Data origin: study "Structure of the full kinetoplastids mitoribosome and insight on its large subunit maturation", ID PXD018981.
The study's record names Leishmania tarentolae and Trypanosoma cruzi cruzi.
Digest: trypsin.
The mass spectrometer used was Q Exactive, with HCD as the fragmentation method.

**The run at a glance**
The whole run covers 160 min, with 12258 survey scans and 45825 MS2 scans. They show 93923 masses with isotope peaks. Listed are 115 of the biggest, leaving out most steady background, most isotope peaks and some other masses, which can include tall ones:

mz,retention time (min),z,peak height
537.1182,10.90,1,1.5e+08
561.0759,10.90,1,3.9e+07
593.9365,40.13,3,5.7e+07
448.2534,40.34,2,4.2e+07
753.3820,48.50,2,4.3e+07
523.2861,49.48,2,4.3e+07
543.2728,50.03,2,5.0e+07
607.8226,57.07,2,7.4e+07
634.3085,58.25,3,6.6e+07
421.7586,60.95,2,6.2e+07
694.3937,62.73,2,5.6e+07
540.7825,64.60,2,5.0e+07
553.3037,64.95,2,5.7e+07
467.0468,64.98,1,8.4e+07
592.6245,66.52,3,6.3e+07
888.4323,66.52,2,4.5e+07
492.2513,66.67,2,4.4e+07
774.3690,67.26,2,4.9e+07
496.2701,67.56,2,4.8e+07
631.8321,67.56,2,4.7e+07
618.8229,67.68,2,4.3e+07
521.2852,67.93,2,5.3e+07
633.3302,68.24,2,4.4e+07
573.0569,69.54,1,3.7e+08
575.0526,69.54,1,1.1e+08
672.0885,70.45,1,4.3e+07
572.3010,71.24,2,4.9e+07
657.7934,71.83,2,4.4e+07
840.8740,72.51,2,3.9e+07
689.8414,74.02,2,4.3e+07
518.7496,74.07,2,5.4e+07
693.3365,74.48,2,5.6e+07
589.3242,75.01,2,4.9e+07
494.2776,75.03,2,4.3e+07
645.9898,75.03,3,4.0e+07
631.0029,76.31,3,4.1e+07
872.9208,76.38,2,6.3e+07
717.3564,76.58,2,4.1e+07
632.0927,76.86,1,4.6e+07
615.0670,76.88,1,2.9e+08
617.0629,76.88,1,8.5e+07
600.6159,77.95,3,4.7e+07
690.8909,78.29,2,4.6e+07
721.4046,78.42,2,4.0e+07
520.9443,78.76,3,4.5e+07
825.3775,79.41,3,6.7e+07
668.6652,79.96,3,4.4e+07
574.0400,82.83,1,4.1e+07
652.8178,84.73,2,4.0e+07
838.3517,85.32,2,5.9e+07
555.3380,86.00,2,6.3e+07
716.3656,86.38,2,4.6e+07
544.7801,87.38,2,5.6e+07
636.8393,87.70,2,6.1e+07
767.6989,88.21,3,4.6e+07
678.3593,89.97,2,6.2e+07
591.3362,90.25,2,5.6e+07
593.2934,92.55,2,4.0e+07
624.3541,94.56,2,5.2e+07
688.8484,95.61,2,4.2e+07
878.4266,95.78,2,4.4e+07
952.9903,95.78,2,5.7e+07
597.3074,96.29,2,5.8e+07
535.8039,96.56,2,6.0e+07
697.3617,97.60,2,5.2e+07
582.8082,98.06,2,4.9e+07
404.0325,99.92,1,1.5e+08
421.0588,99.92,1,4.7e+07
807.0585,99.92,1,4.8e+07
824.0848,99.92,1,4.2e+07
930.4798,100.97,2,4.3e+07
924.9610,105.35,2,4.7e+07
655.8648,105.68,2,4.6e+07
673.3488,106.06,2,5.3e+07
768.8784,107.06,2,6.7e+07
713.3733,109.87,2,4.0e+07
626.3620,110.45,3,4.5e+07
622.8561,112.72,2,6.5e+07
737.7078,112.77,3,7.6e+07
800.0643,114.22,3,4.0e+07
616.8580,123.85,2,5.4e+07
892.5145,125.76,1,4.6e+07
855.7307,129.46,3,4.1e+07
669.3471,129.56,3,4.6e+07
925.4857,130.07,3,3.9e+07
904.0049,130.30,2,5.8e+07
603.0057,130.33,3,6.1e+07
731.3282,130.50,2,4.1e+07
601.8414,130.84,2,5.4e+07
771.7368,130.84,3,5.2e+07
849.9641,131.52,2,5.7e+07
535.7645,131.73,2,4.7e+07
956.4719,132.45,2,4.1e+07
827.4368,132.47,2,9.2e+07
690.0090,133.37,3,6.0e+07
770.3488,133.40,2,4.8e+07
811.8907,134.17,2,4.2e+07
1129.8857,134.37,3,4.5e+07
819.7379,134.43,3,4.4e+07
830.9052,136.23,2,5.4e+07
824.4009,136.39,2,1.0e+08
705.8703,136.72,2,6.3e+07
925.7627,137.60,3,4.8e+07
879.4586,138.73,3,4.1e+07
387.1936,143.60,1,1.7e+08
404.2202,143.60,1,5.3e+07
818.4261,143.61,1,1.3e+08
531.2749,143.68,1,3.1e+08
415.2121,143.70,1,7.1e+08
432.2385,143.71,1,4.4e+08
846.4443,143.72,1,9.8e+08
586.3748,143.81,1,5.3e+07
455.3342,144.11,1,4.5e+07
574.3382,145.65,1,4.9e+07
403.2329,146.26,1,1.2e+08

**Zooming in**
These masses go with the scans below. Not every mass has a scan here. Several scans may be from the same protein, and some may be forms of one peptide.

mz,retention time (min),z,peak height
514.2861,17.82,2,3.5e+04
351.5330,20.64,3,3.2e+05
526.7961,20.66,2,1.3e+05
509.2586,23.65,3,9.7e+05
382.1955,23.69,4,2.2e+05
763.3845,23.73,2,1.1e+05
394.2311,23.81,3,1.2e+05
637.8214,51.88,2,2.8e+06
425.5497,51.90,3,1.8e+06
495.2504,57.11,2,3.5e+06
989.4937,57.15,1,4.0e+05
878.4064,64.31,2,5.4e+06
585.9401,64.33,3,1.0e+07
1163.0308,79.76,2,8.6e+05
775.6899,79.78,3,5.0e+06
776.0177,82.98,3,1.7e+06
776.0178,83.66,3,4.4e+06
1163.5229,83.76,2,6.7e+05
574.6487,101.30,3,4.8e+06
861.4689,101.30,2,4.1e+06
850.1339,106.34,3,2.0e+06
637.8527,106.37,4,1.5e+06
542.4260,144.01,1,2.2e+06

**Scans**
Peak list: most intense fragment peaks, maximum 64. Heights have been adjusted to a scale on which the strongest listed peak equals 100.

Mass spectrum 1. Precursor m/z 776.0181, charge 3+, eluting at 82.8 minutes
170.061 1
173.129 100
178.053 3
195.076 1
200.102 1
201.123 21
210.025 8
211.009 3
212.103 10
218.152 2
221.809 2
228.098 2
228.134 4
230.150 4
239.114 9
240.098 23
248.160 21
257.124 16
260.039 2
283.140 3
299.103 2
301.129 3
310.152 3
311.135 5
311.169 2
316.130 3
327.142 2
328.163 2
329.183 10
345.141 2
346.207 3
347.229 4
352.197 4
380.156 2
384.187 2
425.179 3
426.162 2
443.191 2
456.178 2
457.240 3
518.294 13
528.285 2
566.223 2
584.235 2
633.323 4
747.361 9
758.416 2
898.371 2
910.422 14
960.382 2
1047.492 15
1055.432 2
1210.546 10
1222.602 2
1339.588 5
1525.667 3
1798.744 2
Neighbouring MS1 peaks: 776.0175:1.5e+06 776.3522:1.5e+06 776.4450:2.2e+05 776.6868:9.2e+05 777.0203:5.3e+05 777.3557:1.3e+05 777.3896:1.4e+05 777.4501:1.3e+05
Fragment assignments:
* 248.160 = y(2) +TK
* 347.229 = y(3) +V
* 518.294 = y(5) +GN
* 633.323 = y(6) +N[Deamidated]
* 747.361 = y(7) +N
* 910.422 = y(8) +Y
* 1047.492 = y(9) +H
* 1210.546 = y(10) +Y
* 1339.588 = y(11) +E
* 1525.667 = y(12) +W
* 201.123 = b(2) +TV
* 329.183 = b(3) +Q
* 457.240 = b(4) +Q
* 230.150 = y(2)-H2O
* 311.169 = b(3)-H2O
* 173.129 = a(2)
* 200.102 = int. QA
* 228.134 = int. VQ
* 257.124 = int. QQ
* 301.129 = int. YH
* 316.130 = int. WE
* 328.163 = int. QQA
* 345.141 = int. ADGT
* 443.191 = int. QQAD
Peptide: TVQQADGTWEYHYNN[Deamidated]GNVTK
Confidence: 0.98
Other candidates: none close
Source protein: Uncharacterized protein (LtaPh_3408100, A0A640KRK2)

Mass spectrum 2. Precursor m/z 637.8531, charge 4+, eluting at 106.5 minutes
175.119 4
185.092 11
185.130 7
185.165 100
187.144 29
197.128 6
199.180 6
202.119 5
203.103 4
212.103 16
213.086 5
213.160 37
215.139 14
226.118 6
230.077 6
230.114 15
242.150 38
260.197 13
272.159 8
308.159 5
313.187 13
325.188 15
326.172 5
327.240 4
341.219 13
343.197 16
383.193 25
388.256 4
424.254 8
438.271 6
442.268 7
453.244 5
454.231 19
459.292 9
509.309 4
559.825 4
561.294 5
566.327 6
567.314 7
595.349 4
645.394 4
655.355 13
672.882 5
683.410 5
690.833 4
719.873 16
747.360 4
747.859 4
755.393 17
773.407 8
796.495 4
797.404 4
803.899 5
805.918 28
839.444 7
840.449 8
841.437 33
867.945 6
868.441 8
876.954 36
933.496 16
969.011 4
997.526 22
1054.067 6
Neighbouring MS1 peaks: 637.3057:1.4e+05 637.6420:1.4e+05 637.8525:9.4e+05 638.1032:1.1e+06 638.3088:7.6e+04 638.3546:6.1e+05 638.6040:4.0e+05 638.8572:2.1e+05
Fragment assignments:
* 260.197 = y(2) +IK
* 388.256 = y(3) +Q
* 459.292 = y(4) +A
* 645.394 = y(6) +SV
* 655.355 = y(12)++
* 719.873 = y(13)++ +E
* 755.393 = y(14)++ +A
* 805.918 = y(15)++ +T
* 841.437 = y(16)++ +A
* 561.294 = y(16)+++
* 876.954 = y(17)++ +A
* 933.496 = y(18)++ +L
* 969.011 = y(19)++ +A
* 997.526 = y(20)++ +G
* 1054.067 = y(21)++ +L
* 213.160 = b(2) +VL
* 341.219 = b(3) +Q
* 442.268 = b(4) +T
* 683.410 = b(7) +LGA
* 796.495 = b(8) +L
* 797.404 = y(15)-NH3++
* 867.945 = y(17)-H2O++
* 868.441 = y(17)-NH3++
* 424.254 = b(4)-H2O
* 595.349 = b(6)-NH3
* 185.165 = a(2)
* 185.130 = int. AL
* 187.144 = int. TL-CO
* 197.128 = int. TL-H2O
* 202.119 = int. QT-CO
* 212.103 = int. QT-H2O
* 215.139 = int. TL
* 230.114 = int. QT
* 242.150 = int. LQ
* 272.159 = int. TLG
* 313.187 = int. AQI
* 325.188 = int. LQT-H2O
* 343.197 = int. LQT
Peptide: VLQTLGALAATAEGNHRAESVAQIK
Confidence: 0.99
Other candidates: none close
Source protein: Uncharacterized protein (LtaPh_3408100, A0A640KRK2)

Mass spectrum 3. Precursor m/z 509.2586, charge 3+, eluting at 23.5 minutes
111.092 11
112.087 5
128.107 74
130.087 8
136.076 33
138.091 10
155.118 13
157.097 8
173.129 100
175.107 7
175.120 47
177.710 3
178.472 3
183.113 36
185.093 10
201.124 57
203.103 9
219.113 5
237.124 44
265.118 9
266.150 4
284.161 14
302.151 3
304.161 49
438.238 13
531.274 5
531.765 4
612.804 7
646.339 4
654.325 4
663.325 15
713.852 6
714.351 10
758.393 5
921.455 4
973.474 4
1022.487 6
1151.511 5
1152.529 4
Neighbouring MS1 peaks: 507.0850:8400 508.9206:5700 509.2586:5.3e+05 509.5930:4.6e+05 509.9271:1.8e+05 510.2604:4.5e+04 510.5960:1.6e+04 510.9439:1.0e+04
Fragment assignments:
* 175.120 = y(1) +R
* 304.161 = y(2) +E
* 438.238 = y(7)++
* 531.274 = y(9)++ +AD
* 612.804 = y(10)++ +Y
* 663.325 = y(11)++ +T
* 713.852 = y(12)++ +T
* 201.124 = b(2) +VT
* 973.474 = y(8)-NH3
* 654.325 = y(11)-H2O++
* 183.113 = b(2)-H2O
* 284.161 = b(3)-H2O
* 173.129 = a(2)
* 175.107 = int. TT-CO
* 185.093 = int. TT-H2O
* 203.103 = int. TT
* 237.124 = int. TY-CO
* 265.118 = int. TY
* 112.087 = immonium R-NH3
* 136.076 = immonium Y
* 714.351 = y(12)++ iso1
Peptide: VTTYADGTKREER
Confidence: 0.99
Other candidates: none close
Source protein: Uncharacterized protein (LtaPh_3408100, A0A640KRK2)

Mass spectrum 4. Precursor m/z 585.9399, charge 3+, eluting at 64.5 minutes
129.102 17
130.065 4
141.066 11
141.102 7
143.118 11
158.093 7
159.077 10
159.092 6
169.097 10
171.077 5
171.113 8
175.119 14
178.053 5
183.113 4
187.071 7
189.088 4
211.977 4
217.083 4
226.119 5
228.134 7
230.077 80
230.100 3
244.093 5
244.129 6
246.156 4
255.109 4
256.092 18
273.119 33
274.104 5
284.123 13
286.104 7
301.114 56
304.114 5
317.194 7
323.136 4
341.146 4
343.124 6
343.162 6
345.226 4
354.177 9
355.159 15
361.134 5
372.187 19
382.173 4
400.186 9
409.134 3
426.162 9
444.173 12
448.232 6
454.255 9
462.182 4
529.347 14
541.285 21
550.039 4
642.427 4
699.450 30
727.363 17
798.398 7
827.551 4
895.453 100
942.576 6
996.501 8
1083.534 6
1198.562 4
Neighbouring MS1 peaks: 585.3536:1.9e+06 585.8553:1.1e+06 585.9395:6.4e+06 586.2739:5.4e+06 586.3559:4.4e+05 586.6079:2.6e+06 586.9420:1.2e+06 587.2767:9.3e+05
Fragment assignments:
* 175.119 = y(1) +R
* 246.156 = y(2) +A
* 317.194 = y(3) +A
* 454.255 = y(4) +H
* 541.285 = y(5) +S
* 727.363 = y(6) +W
* 798.398 = y(7) +A
* 895.453 = y(8) +P
* 448.232 = y(8)++
* 996.501 = y(9) +T
* 1083.534 = y(10) +S
* 1198.562 = y(11) +D
* 230.077 = b(3) +GGD
* 301.114 = b(4) +A
* 400.186 = b(5) +V
* 158.093 = y(1)-NH3
* 382.173 = b(5)-H2O
* 273.119 = a(4)
* 372.187 = a(5)
* 141.066 = int. GT-H2O
* 141.102 = int. PA-CO
* 143.118 = int. AV-CO
* 159.077 = int. GT
* 169.097 = int. PA
* 171.077 = int. ST-H2O
* 171.113 = int. AV
* 187.071 = int. DA
* 189.088 = int. ST
* 217.083 = int. TD
* 228.134 = int. AVG
* 244.093 = int. GDA
* 256.092 = int. GTD-H2O
* 274.104 = int. GTD
* 286.104 = int. TDS-H2O
* 304.114 = int. TDS
* 343.162 = int. GDAV
* 361.134 = int. GTDS
* 159.092 = immonium W
Peptide: GGDAVGTDSTPAWSHAAR
Confidence: 0.99
Other candidates: none close
Source protein: Uncharacterized protein (LtaPh_3408100, A0A640KRK2)

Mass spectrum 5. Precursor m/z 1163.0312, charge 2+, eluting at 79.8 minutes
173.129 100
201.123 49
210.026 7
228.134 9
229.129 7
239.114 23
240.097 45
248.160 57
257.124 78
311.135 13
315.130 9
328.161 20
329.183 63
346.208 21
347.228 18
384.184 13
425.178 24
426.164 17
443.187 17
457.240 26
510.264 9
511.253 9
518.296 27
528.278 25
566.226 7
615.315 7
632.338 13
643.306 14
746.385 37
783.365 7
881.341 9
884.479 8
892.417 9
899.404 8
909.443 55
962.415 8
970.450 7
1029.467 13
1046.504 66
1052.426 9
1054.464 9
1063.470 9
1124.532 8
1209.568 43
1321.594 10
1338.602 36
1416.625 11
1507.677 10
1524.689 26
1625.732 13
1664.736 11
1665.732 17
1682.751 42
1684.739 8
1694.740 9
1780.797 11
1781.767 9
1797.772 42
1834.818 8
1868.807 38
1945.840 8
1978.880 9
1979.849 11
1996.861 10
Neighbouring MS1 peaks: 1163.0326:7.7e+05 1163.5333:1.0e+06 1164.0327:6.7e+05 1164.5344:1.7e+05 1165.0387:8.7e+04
Relative to scan 1, this peptide measures about 0.98 Da lighter. Recurring here: that scan's b(2), b(3), b(4), y(2), y(3) and y(5). Moved by the same mass: scan 1's y(6) to 632.338, y(7) to 746.385, y(8) to 909.443, y(9) to 1046.504, y(10) to 1209.568.
Fragment assignments:
* 248.160 = y(2) +TK
* 347.228 = y(3) +V
* 518.296 = y(5) +GN
* 632.338 = y(6) +N
* 746.385 = y(7) +N
* 909.443 = y(8) +Y
* 1046.504 = y(9) +H
* 1209.568 = y(10) +Y
* 1338.602 = y(11) +E
* 1524.689 = y(12) +W
* 1625.732 = y(13) +T
* 1682.751 = y(14) +G
* 1797.772 = y(15) +D
* 899.404 = y(15)++
* 1868.807 = y(16) +A
* 1996.861 = y(17) +Q
* 201.123 = b(2) +TV
* 329.183 = b(3) +Q
* 457.240 = b(4) +Q
* 528.278 = b(5) +A
* 643.306 = b(6) +D
* 1416.625 = b(12)
* 615.315 = y(6)-NH3
* 892.417 = y(8)-NH3
* 1029.467 = y(9)-NH3
* 1321.594 = y(11)-NH3
* 1507.677 = y(12)-NH3
* 1664.736 = y(14)-H2O
* 1665.732 = y(14)-NH3
* 1978.880 = y(17)-H2O
* 1979.849 = y(17)-NH3
* 1054.464 = y(18)-NH3++
* 510.264 = b(5)-H2O
* 511.253 = b(5)-NH3
* 783.365 = b(8)-H2O
* 173.129 = a(2)
* 228.134 = int. VQ
* 229.129 = int. QQ-CO
* 257.124 = int. QQ
* 315.130 = int. QAD
* 328.161 = int. QQA
* 443.187 = int. QQAD
Peptide: TVQQADGTWEYHYNNGNVTK
Confidence: 0.99
Other candidates: none close
Source protein: Uncharacterized protein (LtaPh_3408100, A0A640KRK2)

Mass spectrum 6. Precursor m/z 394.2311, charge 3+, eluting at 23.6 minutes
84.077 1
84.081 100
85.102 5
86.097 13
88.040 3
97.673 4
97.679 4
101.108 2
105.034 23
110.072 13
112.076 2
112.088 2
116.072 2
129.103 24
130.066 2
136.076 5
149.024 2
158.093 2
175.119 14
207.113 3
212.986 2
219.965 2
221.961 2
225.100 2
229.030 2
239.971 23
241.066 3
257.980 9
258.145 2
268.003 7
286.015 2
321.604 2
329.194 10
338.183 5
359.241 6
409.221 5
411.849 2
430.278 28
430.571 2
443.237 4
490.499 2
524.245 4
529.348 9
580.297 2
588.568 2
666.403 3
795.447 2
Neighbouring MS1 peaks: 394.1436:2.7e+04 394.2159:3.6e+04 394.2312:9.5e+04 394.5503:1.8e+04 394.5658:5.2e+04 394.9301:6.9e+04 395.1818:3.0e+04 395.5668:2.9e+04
Fragment assignments:
* 175.119 = y(1) +R
* 359.241 = y(3) +AL
* 430.278 = y(4) +A
* 529.348 = y(5) +V
* 666.403 = y(6) +H
* 795.447 = y(7) +E
* 258.145 = b(2) +KE
* 158.093 = y(1)-NH3
* 101.108 = a(1)
* 524.245 = int. EKEH
* 84.081 = immonium K-NH3
* 86.097 = immonium L/I
* 110.072 = immonium H
* 112.088 = immonium R-NH3
Peptide: KEKEHVAALR
Confidence: 0.99
Other candidates: none close
Source protein: Uncharacterized protein (LtaPh_3408100, A0A640KRK2)

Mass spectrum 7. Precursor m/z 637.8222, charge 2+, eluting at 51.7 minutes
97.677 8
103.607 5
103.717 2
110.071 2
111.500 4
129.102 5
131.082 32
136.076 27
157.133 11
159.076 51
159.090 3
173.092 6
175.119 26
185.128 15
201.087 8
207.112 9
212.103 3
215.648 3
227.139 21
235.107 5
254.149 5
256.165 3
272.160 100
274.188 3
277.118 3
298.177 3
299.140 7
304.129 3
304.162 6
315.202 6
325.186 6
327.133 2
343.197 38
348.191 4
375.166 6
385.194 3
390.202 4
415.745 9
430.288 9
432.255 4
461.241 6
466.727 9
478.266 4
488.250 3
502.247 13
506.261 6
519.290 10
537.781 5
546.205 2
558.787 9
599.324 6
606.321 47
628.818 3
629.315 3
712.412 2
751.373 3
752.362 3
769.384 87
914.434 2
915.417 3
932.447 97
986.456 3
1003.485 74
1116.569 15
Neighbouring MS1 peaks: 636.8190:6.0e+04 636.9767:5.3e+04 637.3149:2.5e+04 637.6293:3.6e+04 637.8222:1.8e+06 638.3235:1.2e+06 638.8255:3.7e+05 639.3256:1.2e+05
Fragment assignments:
* 175.119 = y(1) +R
* 304.162 = y(2) +E
* 432.255 = y(3) +K
* 519.290 = y(4) +S
* 606.321 = y(5) +S
* 769.384 = y(6) +Y
* 385.194 = y(6)++
* 932.447 = y(7) +Y
* 466.727 = y(7)++
* 1003.485 = y(8) +A
* 502.247 = y(8)++
* 1116.569 = y(9) +L
* 558.787 = y(9)++
* 159.076 = b(2) +SA
* 272.160 = b(3) +L
* 343.197 = b(4) +A
* 506.261 = b(5) +Y
* 751.373 = y(6)-H2O
* 752.362 = y(6)-NH3
* 914.434 = y(7)-H2O
* 915.417 = y(7)-NH3
* 986.456 = y(8)-NH3
* 254.149 = b(3)-H2O
* 325.186 = b(4)-H2O
* 488.250 = b(5)-H2O
* 131.082 = a(2)
* 315.202 = a(4)
* 478.266 = a(5)
* 628.818 = parent-H2O++
* 629.315 = parent-NH3++
* 157.133 = int. AL-CO
* 185.128 = int. AL
* 207.112 = int. AY-CO
* 235.107 = int. AY
* 256.165 = int. ALA
* 299.140 = int. YY-CO
* 327.133 = int. YY
* 348.191 = int. LAY
* 136.076 = immonium Y
Peptide: SALAYYSSKER
Confidence: 0.99
Other candidates: none close
Source protein: Uncharacterized protein (LtaPh_3408100, A0A640KRK2)

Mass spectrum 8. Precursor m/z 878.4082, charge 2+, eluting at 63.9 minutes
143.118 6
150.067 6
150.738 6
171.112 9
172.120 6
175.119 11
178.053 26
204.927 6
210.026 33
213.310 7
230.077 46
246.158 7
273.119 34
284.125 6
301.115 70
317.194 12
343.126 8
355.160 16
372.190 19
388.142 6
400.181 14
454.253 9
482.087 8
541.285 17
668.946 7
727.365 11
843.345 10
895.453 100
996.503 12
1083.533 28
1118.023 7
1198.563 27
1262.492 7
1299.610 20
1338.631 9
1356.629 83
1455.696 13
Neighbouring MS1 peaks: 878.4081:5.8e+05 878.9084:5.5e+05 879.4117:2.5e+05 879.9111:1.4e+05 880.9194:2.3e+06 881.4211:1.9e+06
The same neutral mass as scan 4, at another charge. Shared peaks include scan 4's y(3), y(4), y(5), y(6), y(8), y(9), y(10) and y(11).
Fragment assignments:
* 175.119 = y(1) +R
* 246.158 = y(2) +A
* 317.194 = y(3) +A
* 454.253 = y(4) +H
* 541.285 = y(5) +S
* 727.365 = y(6) +W
* 895.453 = y(8) +PA
* 996.503 = y(9) +T
* 1083.533 = y(10) +S
* 1198.563 = y(11) +D
* 1299.610 = y(12) +T
* 1356.629 = y(13) +G
* 1455.696 = y(14) +V
* 230.077 = b(3) +GGD
* 301.115 = b(4) +A
* 400.181 = b(5) +V
* 1338.631 = y(13)-H2O
* 843.345 = b(10)-H2O
* 273.119 = a(4)
* 372.190 = a(5)
* 143.118 = int. AV-CO
* 171.112 = int. AV
Peptide: GGDAVGTDSTPAWSHAAR
Confidence: 0.99
Other candidates: none close
Source protein: Uncharacterized protein (LtaPh_3408100, A0A640KRK2)

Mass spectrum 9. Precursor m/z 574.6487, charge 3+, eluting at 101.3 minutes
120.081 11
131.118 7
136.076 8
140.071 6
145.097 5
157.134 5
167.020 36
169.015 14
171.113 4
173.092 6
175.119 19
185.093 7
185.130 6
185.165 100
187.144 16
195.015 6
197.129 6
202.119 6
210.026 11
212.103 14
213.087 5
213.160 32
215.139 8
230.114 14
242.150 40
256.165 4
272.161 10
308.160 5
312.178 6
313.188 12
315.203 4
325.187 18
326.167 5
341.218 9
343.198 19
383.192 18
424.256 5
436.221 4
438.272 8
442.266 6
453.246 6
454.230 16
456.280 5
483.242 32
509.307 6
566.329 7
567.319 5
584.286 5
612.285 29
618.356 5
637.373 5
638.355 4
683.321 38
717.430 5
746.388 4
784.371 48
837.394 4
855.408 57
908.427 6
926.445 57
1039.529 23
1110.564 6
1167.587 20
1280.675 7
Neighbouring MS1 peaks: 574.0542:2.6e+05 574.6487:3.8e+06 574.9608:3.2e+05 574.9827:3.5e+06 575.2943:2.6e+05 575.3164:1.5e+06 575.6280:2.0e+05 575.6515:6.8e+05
Relative to scan 2, this peptide measures about 826.46 Da lighter. The peaks in common include scan 2's b(2), b(3) and b(4).
Fragment assignments:
* 175.119 = y(1) +R
* 312.178 = y(2) +H
* 483.242 = y(4) +GN
* 612.285 = y(5) +E
* 683.321 = y(6) +A
* 784.371 = y(7) +T
* 855.408 = y(8) +A
* 926.445 = y(9) +A
* 1039.529 = y(10) +L
* 1110.564 = y(11) +A
* 1167.587 = y(12) +G
* 1280.675 = y(13) +L
* 213.160 = b(2) +VL
* 341.218 = b(3) +Q
* 442.266 = b(4) +T
* 837.394 = y(8)-H2O
* 908.427 = y(9)-H2O
* 746.388 = y(15)-H2O++
* 424.256 = b(4)-H2O
* 185.165 = a(2)
* 145.097 = int. AT-CO
* 157.134 = int. AL-CO
* 171.113 = int. LG
* 173.092 = int. AT
* 185.130 = int. AL
* 187.144 = int. TL-CO
* 197.129 = int. TL-H2O
* 202.119 = int. QT-CO
* 212.103 = int. QT-H2O
* 215.139 = int. TL
* 230.114 = int. QT
* 242.150 = int. LQ
* 256.165 = int. ALA
* 272.161 = int. TLG
* 313.188 = int. GALA
* 325.187 = int. LQT-H2O
* 343.198 = int. LQT
* 456.280 = int. LQTL
Peptide: VLQTLGALAATAEGNHR
Confidence: 0.99
Other candidates: none close
Source protein: Uncharacterized protein (LtaPh_3408100, A0A640KRK2)

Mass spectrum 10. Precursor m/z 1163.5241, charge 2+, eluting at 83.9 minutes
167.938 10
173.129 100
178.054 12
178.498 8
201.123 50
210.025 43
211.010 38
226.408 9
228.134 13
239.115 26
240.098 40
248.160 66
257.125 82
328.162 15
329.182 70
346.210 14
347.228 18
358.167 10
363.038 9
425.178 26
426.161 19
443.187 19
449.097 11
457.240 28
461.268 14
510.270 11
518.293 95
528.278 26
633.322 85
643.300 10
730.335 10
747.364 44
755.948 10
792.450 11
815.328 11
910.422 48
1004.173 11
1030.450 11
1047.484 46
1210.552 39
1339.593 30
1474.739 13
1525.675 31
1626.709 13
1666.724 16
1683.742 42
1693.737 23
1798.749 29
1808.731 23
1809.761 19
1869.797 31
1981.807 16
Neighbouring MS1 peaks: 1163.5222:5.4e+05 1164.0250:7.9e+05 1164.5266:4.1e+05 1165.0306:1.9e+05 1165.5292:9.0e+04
Same neutral mass as scan 1, at another charge. The peaks in common include scan 1's y(5), y(6), y(7), y(8), y(9), y(10), y(11) and y(12).
Fragment assignments:
* 248.160 = y(2) +TK
* 347.228 = y(3) +V
* 461.268 = y(4) +N
* 518.293 = y(5) +G
* 633.322 = y(6) +N[Deamidated]
* 747.364 = y(7) +N
* 910.422 = y(8) +Y
* 1047.484 = y(9) +H
* 1210.552 = y(10) +Y
* 1339.593 = y(11) +E
* 1525.675 = y(12) +W
* 1626.709 = y(13) +T
* 1683.742 = y(14) +G
* 1798.749 = y(15) +D
* 1869.797 = y(16) +A
* 201.123 = b(2) +TV
* 329.182 = b(3) +Q
* 457.240 = b(4) +Q
* 528.278 = b(5) +A
* 643.300 = b(6) +D
* 1693.737 = b(14)
* 1808.731 = b(15) +N[Deamidated]
* 730.335 = y(7)-NH3
* 1030.450 = y(9)-NH3
* 1666.724 = y(14)-NH3
* 510.270 = b(5)-H2O
* 173.129 = a(2)
* 228.134 = int. VQ
* 257.125 = int. QQ
* 328.162 = int. QQA
* 443.187 = int. QQAD
Peptide: TVQQADGTWEYHYNN[Deamidated]GNVTK
Confidence: 0.99
Other candidates: none close
Source protein: Uncharacterized protein (LtaPh_3408100, A0A640KRK2)

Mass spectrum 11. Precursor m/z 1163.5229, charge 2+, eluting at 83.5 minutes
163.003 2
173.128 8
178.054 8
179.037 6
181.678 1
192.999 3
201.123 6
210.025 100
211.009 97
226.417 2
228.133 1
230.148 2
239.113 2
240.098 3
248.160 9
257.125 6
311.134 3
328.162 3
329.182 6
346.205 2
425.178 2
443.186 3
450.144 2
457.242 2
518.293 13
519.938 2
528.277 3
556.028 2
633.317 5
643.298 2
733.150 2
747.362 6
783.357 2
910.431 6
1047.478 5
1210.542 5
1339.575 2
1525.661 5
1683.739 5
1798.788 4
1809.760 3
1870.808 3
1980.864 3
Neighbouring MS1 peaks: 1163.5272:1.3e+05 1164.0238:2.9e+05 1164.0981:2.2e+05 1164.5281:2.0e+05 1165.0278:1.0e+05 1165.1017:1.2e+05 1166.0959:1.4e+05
Same neutral mass as scan 1, in a different charge state. Recurring here: scan 1's y(5), y(6), y(7), y(8), y(9), y(10), y(11) and y(12).
Fragment assignments:
* 248.160 = y(2) +TK
* 518.293 = y(5) +GNV
* 633.317 = y(6) +N[Deamidated]
* 747.362 = y(7) +N
* 910.431 = y(8) +Y
* 1047.478 = y(9) +H
* 1210.542 = y(10) +Y
* 1339.575 = y(11) +E
* 1525.661 = y(12) +W
* 1683.739 = y(14) +GT
* 1798.788 = y(15) +D
* 201.123 = b(2) +TV
* 329.182 = b(3) +Q
* 457.242 = b(4) +Q
* 528.277 = b(5) +A
* 643.298 = b(6) +D
* 230.148 = y(2)-H2O
* 1980.864 = y(17)-NH3
* 783.357 = b(8)-H2O
* 173.128 = a(2)
* 328.162 = int. QQA
* 443.186 = int. QQAD
Peptide: TVQQADGTWEYHYNN[Deamidated]GNVTK
Confidence: 0.99
Other candidates: none close
Source protein: Uncharacterized protein (LtaPh_3408100, A0A640KRK2)

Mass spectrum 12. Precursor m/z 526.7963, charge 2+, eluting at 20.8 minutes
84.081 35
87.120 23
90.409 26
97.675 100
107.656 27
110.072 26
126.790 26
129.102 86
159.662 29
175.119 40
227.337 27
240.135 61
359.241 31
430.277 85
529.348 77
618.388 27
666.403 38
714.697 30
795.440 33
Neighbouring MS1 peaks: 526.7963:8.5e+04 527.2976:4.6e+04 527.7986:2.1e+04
Compared with scan 6, the neutral mass is about 128.09 Da lighter. Shared peaks include scan 6's y(1), y(3), y(4), y(5), y(6) and y(7).
Fragment assignments:
* 175.119 = y(1) +R
* 359.241 = y(3) +AL
* 430.277 = y(4) +A
* 529.348 = y(5) +V
* 666.403 = y(6) +H
* 795.440 = y(7) +E
* 240.135 = b(2)-H2O
* 84.081 = immonium K-NH3
* 110.072 = immonium H
Peptide: EKEHVAALR
Confidence: 0.99
Other candidates: none close
Source protein: Uncharacterized protein (LtaPh_3408100, A0A640KRK2)

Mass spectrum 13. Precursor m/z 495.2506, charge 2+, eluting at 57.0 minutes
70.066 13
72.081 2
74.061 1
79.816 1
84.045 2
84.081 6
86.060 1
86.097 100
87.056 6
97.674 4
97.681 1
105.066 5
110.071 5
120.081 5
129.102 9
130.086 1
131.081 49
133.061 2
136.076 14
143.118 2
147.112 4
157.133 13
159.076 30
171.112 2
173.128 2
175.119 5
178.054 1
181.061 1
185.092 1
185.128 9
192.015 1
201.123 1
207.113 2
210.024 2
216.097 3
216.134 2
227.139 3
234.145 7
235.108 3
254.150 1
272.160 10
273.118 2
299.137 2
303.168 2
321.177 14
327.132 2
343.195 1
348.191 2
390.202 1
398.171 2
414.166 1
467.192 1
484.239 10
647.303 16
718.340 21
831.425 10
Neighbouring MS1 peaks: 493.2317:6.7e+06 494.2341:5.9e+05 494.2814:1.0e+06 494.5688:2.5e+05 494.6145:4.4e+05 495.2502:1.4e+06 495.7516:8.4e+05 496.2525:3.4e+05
Against scan 7, the neutral mass is about 285.14 Da lighter. Shared peaks include that scan's b(2), b(3) and b(4). Shifted by that mass: that scan's y(3) to 147.112 (y(1) here), y(4) to 234.145 (y(2) here), y(5) to 321.177 (y(3) here), y(6) to 484.239 (y(4) here), y(7) to 647.303 (y(5) here).
Fragment assignments:
* 147.112 = y(1) +K
* 234.145 = y(2) +S
* 321.177 = y(3) +S
* 484.239 = y(4) +Y
* 647.303 = y(5) +Y
* 718.340 = y(6) +A
* 831.425 = y(7) +L
* 159.076 = b(2) +SA
* 272.160 = b(3) +L
* 343.195 = b(4) +A
* 129.102 = y(1)-H2O
* 130.086 = y(1)-NH3
* 216.134 = y(2)-H2O
* 303.168 = y(3)-H2O
* 254.150 = b(3)-H2O
* 131.081 = a(2)
* 157.133 = int. AL-CO
* 185.128 = int. AL
* 207.113 = int. AY-CO
* 235.108 = int. AY
* 299.137 = int. YY-CO
* 327.132 = int. YY
* 348.191 = int. LAY
* 398.171 = int. AYY
* 414.166 = int. YYS
* 84.081 = immonium K-NH3
* 86.097 = immonium L/I
* 136.076 = immonium Y
Peptide: SALAYYSSK
Confidence: 0.99
Other candidates: none close
Source protein: Uncharacterized protein (LtaPh_3408100, A0A640KRK2)

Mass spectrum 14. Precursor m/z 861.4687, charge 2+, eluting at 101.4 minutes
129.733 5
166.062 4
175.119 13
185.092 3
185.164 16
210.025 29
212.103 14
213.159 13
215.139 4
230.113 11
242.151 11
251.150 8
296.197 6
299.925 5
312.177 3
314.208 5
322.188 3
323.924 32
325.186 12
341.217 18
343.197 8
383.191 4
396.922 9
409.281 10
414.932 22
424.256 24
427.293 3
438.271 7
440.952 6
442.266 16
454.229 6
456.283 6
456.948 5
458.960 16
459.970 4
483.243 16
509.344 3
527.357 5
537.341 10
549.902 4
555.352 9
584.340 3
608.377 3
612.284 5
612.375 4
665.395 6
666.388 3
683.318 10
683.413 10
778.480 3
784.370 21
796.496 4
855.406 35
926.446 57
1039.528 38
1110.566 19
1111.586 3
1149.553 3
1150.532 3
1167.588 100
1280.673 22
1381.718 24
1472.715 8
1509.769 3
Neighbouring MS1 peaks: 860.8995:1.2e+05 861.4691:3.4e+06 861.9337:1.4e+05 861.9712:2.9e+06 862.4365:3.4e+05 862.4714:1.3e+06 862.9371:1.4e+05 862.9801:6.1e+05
The same neutral mass as scan 9, in a different charge state and at about the same time. Recurring here: that scan's y(6), y(7), y(8), y(9), y(10), y(11), y(12) and y(13).
Fragment assignments:
* 175.119 = y(1) +R
* 312.177 = y(2) +H
* 483.243 = y(4) +GN
* 612.284 = y(5) +E
* 683.318 = y(6) +A
* 784.370 = y(7) +T
* 855.406 = y(8) +A
* 926.446 = y(9) +A
* 1039.528 = y(10) +L
* 1110.566 = y(11) +A
* 1167.588 = y(12) +G
* 1280.673 = y(13) +L
* 1381.718 = y(14) +T
* 1509.769 = y(15) +Q
* 213.159 = b(2) +VL
* 341.217 = b(3) +Q
* 442.266 = b(4) +T
* 555.352 = b(5) +L
* 612.375 = b(6) +G
* 683.413 = b(7) +A
* 796.496 = b(8) +L
* 424.256 = b(4)-H2O
* 537.341 = b(5)-H2O
* 665.395 = b(7)-H2O
* 666.388 = b(7)-NH3
* 778.480 = b(8)-H2O
* 185.164 = a(2)
* 527.357 = a(5)
* 212.103 = int. QT-H2O
* 215.139 = int. TL
* 230.113 = int. QT
* 242.151 = int. LQ
* 325.186 = int. LQT-H2O
* 343.197 = int. LQT
* 456.283 = int. LQTL
Peptide: VLQTLGALAATAEGNHR
Confidence: 0.99
Other candidates: none close
Source protein: Uncharacterized protein (LtaPh_3408100, A0A640KRK2)

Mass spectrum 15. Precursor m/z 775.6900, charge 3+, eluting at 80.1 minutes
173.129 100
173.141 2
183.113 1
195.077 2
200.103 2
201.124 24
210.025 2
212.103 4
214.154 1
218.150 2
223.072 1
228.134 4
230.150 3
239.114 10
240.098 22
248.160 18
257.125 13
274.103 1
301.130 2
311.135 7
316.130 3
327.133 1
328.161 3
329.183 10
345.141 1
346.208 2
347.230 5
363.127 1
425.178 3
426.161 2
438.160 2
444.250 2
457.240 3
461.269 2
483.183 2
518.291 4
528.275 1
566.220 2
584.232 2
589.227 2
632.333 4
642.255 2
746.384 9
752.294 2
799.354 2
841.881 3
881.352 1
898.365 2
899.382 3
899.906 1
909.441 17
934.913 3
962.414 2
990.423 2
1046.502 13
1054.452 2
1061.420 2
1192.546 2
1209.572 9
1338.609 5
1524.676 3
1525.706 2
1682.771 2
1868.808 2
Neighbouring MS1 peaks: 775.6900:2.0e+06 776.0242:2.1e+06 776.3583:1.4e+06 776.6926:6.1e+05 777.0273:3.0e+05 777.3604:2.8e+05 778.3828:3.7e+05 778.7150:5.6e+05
The same neutral mass as scan 5, at another charge and at about the same time. The peaks in common include scan 5's y(7), y(8), y(9), y(10), y(11), y(12), y(14) and y(16).
Fragment assignments:
* 248.160 = y(2) +TK
* 347.230 = y(3) +V
* 461.269 = y(4) +N
* 518.291 = y(5) +G
* 632.333 = y(6) +N
* 746.384 = y(7) +N
* 909.441 = y(8) +Y
* 1046.502 = y(9) +H
* 1209.572 = y(10) +Y
* 1338.609 = y(11) +E
* 1524.676 = y(12) +W
* 1682.771 = y(14) +GT
* 841.881 = y(14)++
* 899.382 = y(15)++ +D
* 1868.808 = y(16) +A
* 934.913 = y(16)++
* 201.124 = b(2) +TV
* 329.183 = b(3) +Q
* 457.240 = b(4) +Q
* 528.275 = b(5) +A
* 230.150 = y(2)-H2O
* 444.250 = y(4)-NH3
* 1192.546 = y(10)-NH3
* 990.423 = y(17)-NH3++
* 1054.452 = y(18)-NH3++
* 183.113 = b(2)-H2O
* 173.129 = a(2)
* 200.103 = int. QA
* 228.134 = int. VQ
* 257.125 = int. QQ
* 274.103 = int. DGT
* 301.130 = int. YH
* 316.130 = int. WE
* 328.161 = int. QQA
* 345.141 = int. ADGT
Peptide: TVQQADGTWEYHYNNGNVTK
Confidence: 0.99
Other candidates: none close
Source protein: Uncharacterized protein (LtaPh_3408100, A0A640KRK2)

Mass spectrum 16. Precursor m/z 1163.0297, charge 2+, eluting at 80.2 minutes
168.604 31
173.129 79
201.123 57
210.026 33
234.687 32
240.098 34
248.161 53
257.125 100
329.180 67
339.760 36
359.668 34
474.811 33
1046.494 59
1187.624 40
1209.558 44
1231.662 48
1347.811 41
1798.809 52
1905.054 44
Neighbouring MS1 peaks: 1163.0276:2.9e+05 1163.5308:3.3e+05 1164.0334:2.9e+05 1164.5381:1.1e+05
The same precursor as scan 5 and at about the same time. Recurring here: that scan's b(2), b(3), y(2), y(9) and y(10).
Fragment assignments:
* 248.161 = y(2) +TK
* 1046.494 = y(9)
* 1209.558 = y(10) +Y
* 201.123 = b(2) +TV
* 329.180 = b(3) +Q
* 173.129 = a(2)
Peptide: TVQQADGTWEYHYNNGNVTK
Confidence: 0.90
Other candidates: none close
Source protein: Uncharacterized protein (LtaPh_3408100, A0A640KRK2)

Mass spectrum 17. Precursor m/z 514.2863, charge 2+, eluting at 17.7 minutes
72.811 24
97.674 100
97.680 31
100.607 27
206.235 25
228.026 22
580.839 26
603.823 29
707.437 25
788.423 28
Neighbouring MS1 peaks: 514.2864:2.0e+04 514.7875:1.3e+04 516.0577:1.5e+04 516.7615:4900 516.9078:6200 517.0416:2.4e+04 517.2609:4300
Fragment assignments:
* 788.423 = y(8)
Peptide: APAANKASAAR
Confidence: 0.60
Other candidates: none close
Source protein: Poly [ADP-ribose] polymerase (ECC02_007814, A0A7J6XXQ9, Trypanosoma cruzi), if the peptide is right

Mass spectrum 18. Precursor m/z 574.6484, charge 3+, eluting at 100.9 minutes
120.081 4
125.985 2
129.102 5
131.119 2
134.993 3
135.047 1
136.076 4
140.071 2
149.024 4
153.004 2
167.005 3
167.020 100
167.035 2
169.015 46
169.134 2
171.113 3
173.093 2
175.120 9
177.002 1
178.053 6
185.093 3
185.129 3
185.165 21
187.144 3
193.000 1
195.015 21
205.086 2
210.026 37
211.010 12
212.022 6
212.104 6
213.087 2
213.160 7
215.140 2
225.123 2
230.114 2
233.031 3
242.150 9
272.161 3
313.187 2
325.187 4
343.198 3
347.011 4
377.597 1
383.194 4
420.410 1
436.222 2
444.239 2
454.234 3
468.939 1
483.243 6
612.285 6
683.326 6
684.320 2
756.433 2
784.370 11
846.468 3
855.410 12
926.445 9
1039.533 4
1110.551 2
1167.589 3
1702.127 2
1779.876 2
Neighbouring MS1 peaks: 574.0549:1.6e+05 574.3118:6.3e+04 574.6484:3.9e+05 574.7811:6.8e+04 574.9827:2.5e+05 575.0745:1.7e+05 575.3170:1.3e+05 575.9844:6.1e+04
Same neutral mass as scan 14, at another charge. Shared peaks include that scan's y(4), y(5), y(6), y(7), y(8), y(9), y(10) and y(12).
Fragment assignments:
* 175.120 = y(1) +R
* 483.243 = y(4) +GNH
* 612.285 = y(5) +E
* 683.326 = y(6) +A
* 784.370 = y(7) +T
* 855.410 = y(8) +A
* 926.445 = y(9) +A
* 1039.533 = y(10) +L
* 1167.589 = y(12) +GA
* 213.160 = b(2) +VL
* 185.165 = a(2)
* 242.150 = int. LGA
* 272.161 = int. TLG
* 313.187 = int. GALA
* 325.187 = int. LQT-H2O
* 343.198 = int. LQT
Peptide: VLQTLGALAATAEGNHR
Confidence: 0.99
Other candidates: none close
Source protein: Uncharacterized protein (LtaPh_3408100, A0A640KRK2)

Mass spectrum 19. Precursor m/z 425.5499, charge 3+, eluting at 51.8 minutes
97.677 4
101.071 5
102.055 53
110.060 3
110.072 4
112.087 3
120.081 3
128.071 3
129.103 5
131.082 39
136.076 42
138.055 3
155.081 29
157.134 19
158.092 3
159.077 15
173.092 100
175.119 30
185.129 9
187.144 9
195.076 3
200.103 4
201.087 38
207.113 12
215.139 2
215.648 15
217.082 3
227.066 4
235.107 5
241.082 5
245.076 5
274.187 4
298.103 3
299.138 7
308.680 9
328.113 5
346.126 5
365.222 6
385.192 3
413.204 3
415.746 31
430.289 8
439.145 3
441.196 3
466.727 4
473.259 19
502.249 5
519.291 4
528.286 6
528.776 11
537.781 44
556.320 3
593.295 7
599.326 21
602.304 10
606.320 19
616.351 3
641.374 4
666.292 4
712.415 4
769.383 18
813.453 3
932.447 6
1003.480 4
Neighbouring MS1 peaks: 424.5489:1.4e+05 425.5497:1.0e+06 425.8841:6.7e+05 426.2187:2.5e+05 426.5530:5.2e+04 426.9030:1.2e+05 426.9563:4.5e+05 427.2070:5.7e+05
Same neutral mass as scan 7, in a different charge state and at about the same time. The peaks in common include that scan's y(4), y(5), y(6), y(6)++, y(7), y(7)++, y(8) and y(8)++.
Fragment assignments:
* 175.119 = y(1) +R
* 519.291 = y(4) +SKE
* 606.320 = y(5) +S
* 769.383 = y(6) +Y
* 385.192 = y(6)++
* 932.447 = y(7) +Y
* 466.727 = y(7)++
* 1003.480 = y(8) +A
* 502.249 = y(8)++
* 159.077 = b(2) +SA
* 158.092 = y(1)-NH3
* 131.082 = a(2)
* 102.055 = immonium E
* 112.087 = immonium R-NH3
* 136.076 = immonium Y
Peptide: SALAYYSSKER
Confidence: 0.95
Other candidates: none close
Source protein: Uncharacterized protein (LtaPh_3408100, A0A640KRK2)

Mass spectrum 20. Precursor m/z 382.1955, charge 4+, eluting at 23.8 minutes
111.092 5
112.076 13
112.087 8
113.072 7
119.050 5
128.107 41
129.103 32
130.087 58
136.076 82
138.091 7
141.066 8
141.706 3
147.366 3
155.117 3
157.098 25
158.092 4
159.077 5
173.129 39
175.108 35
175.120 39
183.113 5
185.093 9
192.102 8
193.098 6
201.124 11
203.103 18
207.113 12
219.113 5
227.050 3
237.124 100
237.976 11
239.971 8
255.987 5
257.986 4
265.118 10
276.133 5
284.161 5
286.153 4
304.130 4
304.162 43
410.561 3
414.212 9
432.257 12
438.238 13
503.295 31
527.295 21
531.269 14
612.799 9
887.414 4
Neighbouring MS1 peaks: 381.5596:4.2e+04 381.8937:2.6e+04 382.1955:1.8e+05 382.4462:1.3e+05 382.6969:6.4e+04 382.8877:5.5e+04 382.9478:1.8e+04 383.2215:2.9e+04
The same neutral mass as scan 3, in a different charge state and at about the same time. The peaks in common include that scan's b(2), y(1), y(2), y(7)++, y(9)++ and y(10)++.
Fragment assignments:
* 175.120 = y(1) +R
* 304.162 = y(2) +E
* 438.238 = y(7)++
* 531.269 = y(9)++ +AD
* 612.799 = y(10)++ +Y
* 201.124 = b(2) +VT
* 158.092 = y(1)-NH3
* 286.153 = y(2)-H2O
* 183.113 = b(2)-H2O
* 284.161 = b(3)-H2O
* 173.129 = a(2)
* 112.087 = immonium R-NH3
* 136.076 = immonium Y
Peptide: VTTYADGTKREER
Confidence: 0.99
Other candidates: none close
Source protein: Uncharacterized protein (LtaPh_3408100, A0A640KRK2)
Likely co-fragmented peptide: QRELIAKER (3+), giving b(3) 414.212, y(3) 432.257, y(4) 503.295, b(4) 527.295

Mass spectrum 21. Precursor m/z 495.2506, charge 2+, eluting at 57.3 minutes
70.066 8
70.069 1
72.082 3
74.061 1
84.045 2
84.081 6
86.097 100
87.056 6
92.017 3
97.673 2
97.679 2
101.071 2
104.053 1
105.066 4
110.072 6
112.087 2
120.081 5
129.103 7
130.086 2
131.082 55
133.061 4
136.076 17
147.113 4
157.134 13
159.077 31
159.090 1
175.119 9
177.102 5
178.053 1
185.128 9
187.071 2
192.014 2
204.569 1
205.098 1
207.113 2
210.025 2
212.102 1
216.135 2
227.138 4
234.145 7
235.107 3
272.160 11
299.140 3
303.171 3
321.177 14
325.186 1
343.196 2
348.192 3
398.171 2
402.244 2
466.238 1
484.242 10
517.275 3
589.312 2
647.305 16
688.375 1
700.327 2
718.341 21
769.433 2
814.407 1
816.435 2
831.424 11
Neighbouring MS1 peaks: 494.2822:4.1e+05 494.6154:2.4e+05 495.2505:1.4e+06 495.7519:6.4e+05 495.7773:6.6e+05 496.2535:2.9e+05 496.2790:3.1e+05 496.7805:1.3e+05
Same precursor as scan 13 and at about the same time. Shared peaks include that scan's b(4), y(1), y(2), y(3), y(4), y(5), y(6) and y(7).
Fragment assignments:
* 147.113 = y(1) +K
* 234.145 = y(2) +S
* 321.177 = y(3) +S
* 484.242 = y(4) +Y
* 647.305 = y(5) +Y
* 718.341 = y(6) +A
* 831.424 = y(7) +L
* 159.077 = b(2) +SA
* 272.160 = b(3) +L
* 343.196 = b(4) +A
* 129.103 = y(1)-H2O
* 130.086 = y(1)-NH3
* 216.135 = y(2)-H2O
* 700.327 = y(6)-H2O
* 325.186 = b(4)-H2O
* 131.082 = a(2)
* 157.134 = int. AL-CO
* 185.128 = int. AL
* 207.113 = int. AY-CO
* 235.107 = int. AY
* 348.192 = int. LAY
* 398.171 = int. AYY
* 84.081 = immonium K-NH3
* 86.097 = immonium L/I
* 136.076 = immonium Y
Peptide: SALAYYSSK
Confidence: 0.99
Other candidates: none close
Source protein: Uncharacterized protein (LtaPh_3408100, A0A640KRK2)
Likely co-fragmented peptide: GFLRDVQR (2+), giving y(1) 175.119, b(2) 205.098, y(3) 402.244, y(4) 517.275, b(5) 589.312, b(6) 688.375, b(7) 816.435

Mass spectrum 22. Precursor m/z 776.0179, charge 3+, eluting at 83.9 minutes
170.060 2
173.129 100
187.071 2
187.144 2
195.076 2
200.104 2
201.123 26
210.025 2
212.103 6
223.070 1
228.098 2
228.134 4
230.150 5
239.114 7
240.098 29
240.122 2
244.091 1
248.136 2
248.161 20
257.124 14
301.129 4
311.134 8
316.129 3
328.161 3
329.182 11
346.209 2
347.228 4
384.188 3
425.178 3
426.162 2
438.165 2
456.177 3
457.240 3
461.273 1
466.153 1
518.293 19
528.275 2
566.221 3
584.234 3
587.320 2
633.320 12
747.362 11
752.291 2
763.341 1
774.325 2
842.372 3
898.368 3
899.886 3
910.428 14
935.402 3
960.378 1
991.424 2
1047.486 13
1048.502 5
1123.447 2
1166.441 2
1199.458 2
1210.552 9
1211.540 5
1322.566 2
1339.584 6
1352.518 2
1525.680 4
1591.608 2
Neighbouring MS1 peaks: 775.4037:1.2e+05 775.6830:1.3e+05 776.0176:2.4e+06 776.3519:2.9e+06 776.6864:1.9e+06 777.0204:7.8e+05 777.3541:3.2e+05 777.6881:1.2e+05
The same precursor as scan 1. The peaks in common include that scan's y(5), y(6), y(7), y(8), y(9), y(10), y(11) and y(12).
Fragment assignments:
* 248.161 = y(2) +TK
* 347.228 = y(3) +V
* 461.273 = y(4) +N
* 518.293 = y(5) +G
* 633.320 = y(6) +N[Deamidated]
* 747.362 = y(7) +N
* 910.428 = y(8) +Y
* 1047.486 = y(9) +H
* 1210.552 = y(10) +Y
* 1339.584 = y(11) +E
* 1525.680 = y(12) +W
* 763.341 = y(12)++
* 842.372 = y(14)++ +GT
* 899.886 = y(15)++ +D
* 935.402 = y(16)++ +A
* 201.123 = b(2) +TV
* 329.182 = b(3) +Q
* 457.240 = b(4) +Q
* 528.275 = b(5) +A
* 230.150 = y(2)-H2O
* 1322.566 = y(11)-NH3
* 173.129 = a(2)
* 187.071 = int. AD
* 200.104 = int. QA
* 228.134 = int. VQ
* 244.091 = int. ADG
* 257.124 = int. QQ
* 301.129 = int. YH
* 316.129 = int. WE
* 328.161 = int. QQA
Peptide: TVQQADGTWEYHYNN[Deamidated]GNVTK
Confidence: 0.99
Other candidates: none close
Source protein: Uncharacterized protein (LtaPh_3408100, A0A640KRK2)

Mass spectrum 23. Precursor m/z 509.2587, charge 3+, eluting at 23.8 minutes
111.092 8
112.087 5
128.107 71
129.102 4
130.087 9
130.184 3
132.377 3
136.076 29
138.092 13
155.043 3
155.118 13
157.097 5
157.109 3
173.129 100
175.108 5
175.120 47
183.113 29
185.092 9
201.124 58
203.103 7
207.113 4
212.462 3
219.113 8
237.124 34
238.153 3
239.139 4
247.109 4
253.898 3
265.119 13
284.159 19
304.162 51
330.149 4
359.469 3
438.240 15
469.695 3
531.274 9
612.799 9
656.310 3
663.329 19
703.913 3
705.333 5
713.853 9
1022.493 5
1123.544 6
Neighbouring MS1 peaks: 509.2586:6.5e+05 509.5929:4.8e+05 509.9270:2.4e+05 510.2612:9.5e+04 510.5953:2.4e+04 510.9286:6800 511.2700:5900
The same precursor as scan 3 and at about the same time. The peaks in common include that scan's b(2), y(1), y(2), y(7)++, y(9)++, y(10)++, y(11)++ and y(12)++.
Fragment assignments:
* 175.120 = y(1) +R
* 304.162 = y(2) +E
* 438.240 = y(7)++
* 531.274 = y(9)++ +AD
* 612.799 = y(10)++ +Y
* 663.329 = y(11)++ +T
* 713.853 = y(12)++ +T
* 201.124 = b(2) +VT
* 157.109 = y(1)-H2O
* 705.333 = y(12)-NH3++
* 183.113 = b(2)-H2O
* 284.159 = b(3)-H2O
* 173.129 = a(2)
* 175.108 = int. TT-CO
* 185.092 = int. TT-H2O
* 203.103 = int. TT
* 237.124 = int. TY-CO
* 247.109 = int. TY-H2O
* 265.119 = int. TY
* 112.087 = immonium R-NH3
* 136.076 = immonium Y
Peptide: VTTYADGTKREER
Confidence: 0.99
Other candidates: none close
Source protein: Uncharacterized protein (LtaPh_3408100, A0A640KRK2)

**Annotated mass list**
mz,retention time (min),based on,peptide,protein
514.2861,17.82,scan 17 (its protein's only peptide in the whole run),APAANKASAAR (uncertain),"Poly [ADP-ribose] polymerase (A0A7J6XXQ9), if the peptide is right (rests on one peptide)"
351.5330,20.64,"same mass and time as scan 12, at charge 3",EKEHVAALR,Uncharacterized protein (A0A640KRK2)
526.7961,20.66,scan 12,EKEHVAALR,Uncharacterized protein (A0A640KRK2)
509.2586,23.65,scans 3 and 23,VTTYADGTKREER,Uncharacterized protein (A0A640KRK2)
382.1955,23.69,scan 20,VTTYADGTKREER,Uncharacterized protein (A0A640KRK2)
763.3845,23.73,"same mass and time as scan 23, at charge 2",VTTYADGTKREER,Uncharacterized protein (A0A640KRK2)
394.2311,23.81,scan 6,KEKEHVAALR,Uncharacterized protein (A0A640KRK2)
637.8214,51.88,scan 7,SALAYYSSKER,Uncharacterized protein (A0A640KRK2)
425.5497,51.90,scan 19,SALAYYSSKER,Uncharacterized protein (A0A640KRK2)
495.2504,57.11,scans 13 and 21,SALAYYSSK,Uncharacterized protein (A0A640KRK2)
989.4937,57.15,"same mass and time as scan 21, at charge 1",SALAYYSSK,Uncharacterized protein (A0A640KRK2)
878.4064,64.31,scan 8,GGDAVGTDSTPAWSHAAR,Uncharacterized protein (A0A640KRK2)
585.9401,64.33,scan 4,GGDAVGTDSTPAWSHAAR,Uncharacterized protein (A0A640KRK2)
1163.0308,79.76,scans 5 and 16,TVQQADGTWEYHYNNGNVTK,Uncharacterized protein (A0A640KRK2)
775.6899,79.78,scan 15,TVQQADGTWEYHYNNGNVTK,Uncharacterized protein (A0A640KRK2)
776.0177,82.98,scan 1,TVQQADGTWEYHYNN[Deamidated]GNVTK,Uncharacterized protein (A0A640KRK2)
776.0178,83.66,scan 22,TVQQADGTWEYHYNN[Deamidated]GNVTK,Uncharacterized protein (A0A640KRK2)
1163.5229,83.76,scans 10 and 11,TVQQADGTWEYHYNN[Deamidated]GNVTK,Uncharacterized protein (A0A640KRK2)
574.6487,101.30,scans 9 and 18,VLQTLGALAATAEGNHR,Uncharacterized protein (A0A640KRK2)
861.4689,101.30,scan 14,VLQTLGALAATAEGNHR,Uncharacterized protein (A0A640KRK2)
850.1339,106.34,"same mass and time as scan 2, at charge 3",VLQTLGALAATAEGNHRAESVAQIK,Uncharacterized protein (A0A640KRK2)
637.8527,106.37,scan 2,VLQTLGALAATAEGNHRAESVAQIK,Uncharacterized protein (A0A640KRK2)
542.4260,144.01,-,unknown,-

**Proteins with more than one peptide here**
- Scans 1, 2, 3, 4, 5, 6, 7, 8, 9, 10, 11, 12, 13, 14, 15, 16, 18, 19, 20, 21, 22 and 23: 9 peptides of Uncharacterized protein (LtaPh_3408100, A0A640KRK2). These scans cover residues 224-266, 293-303, 312-321, 419-438 and 481-493 of its 495 residues.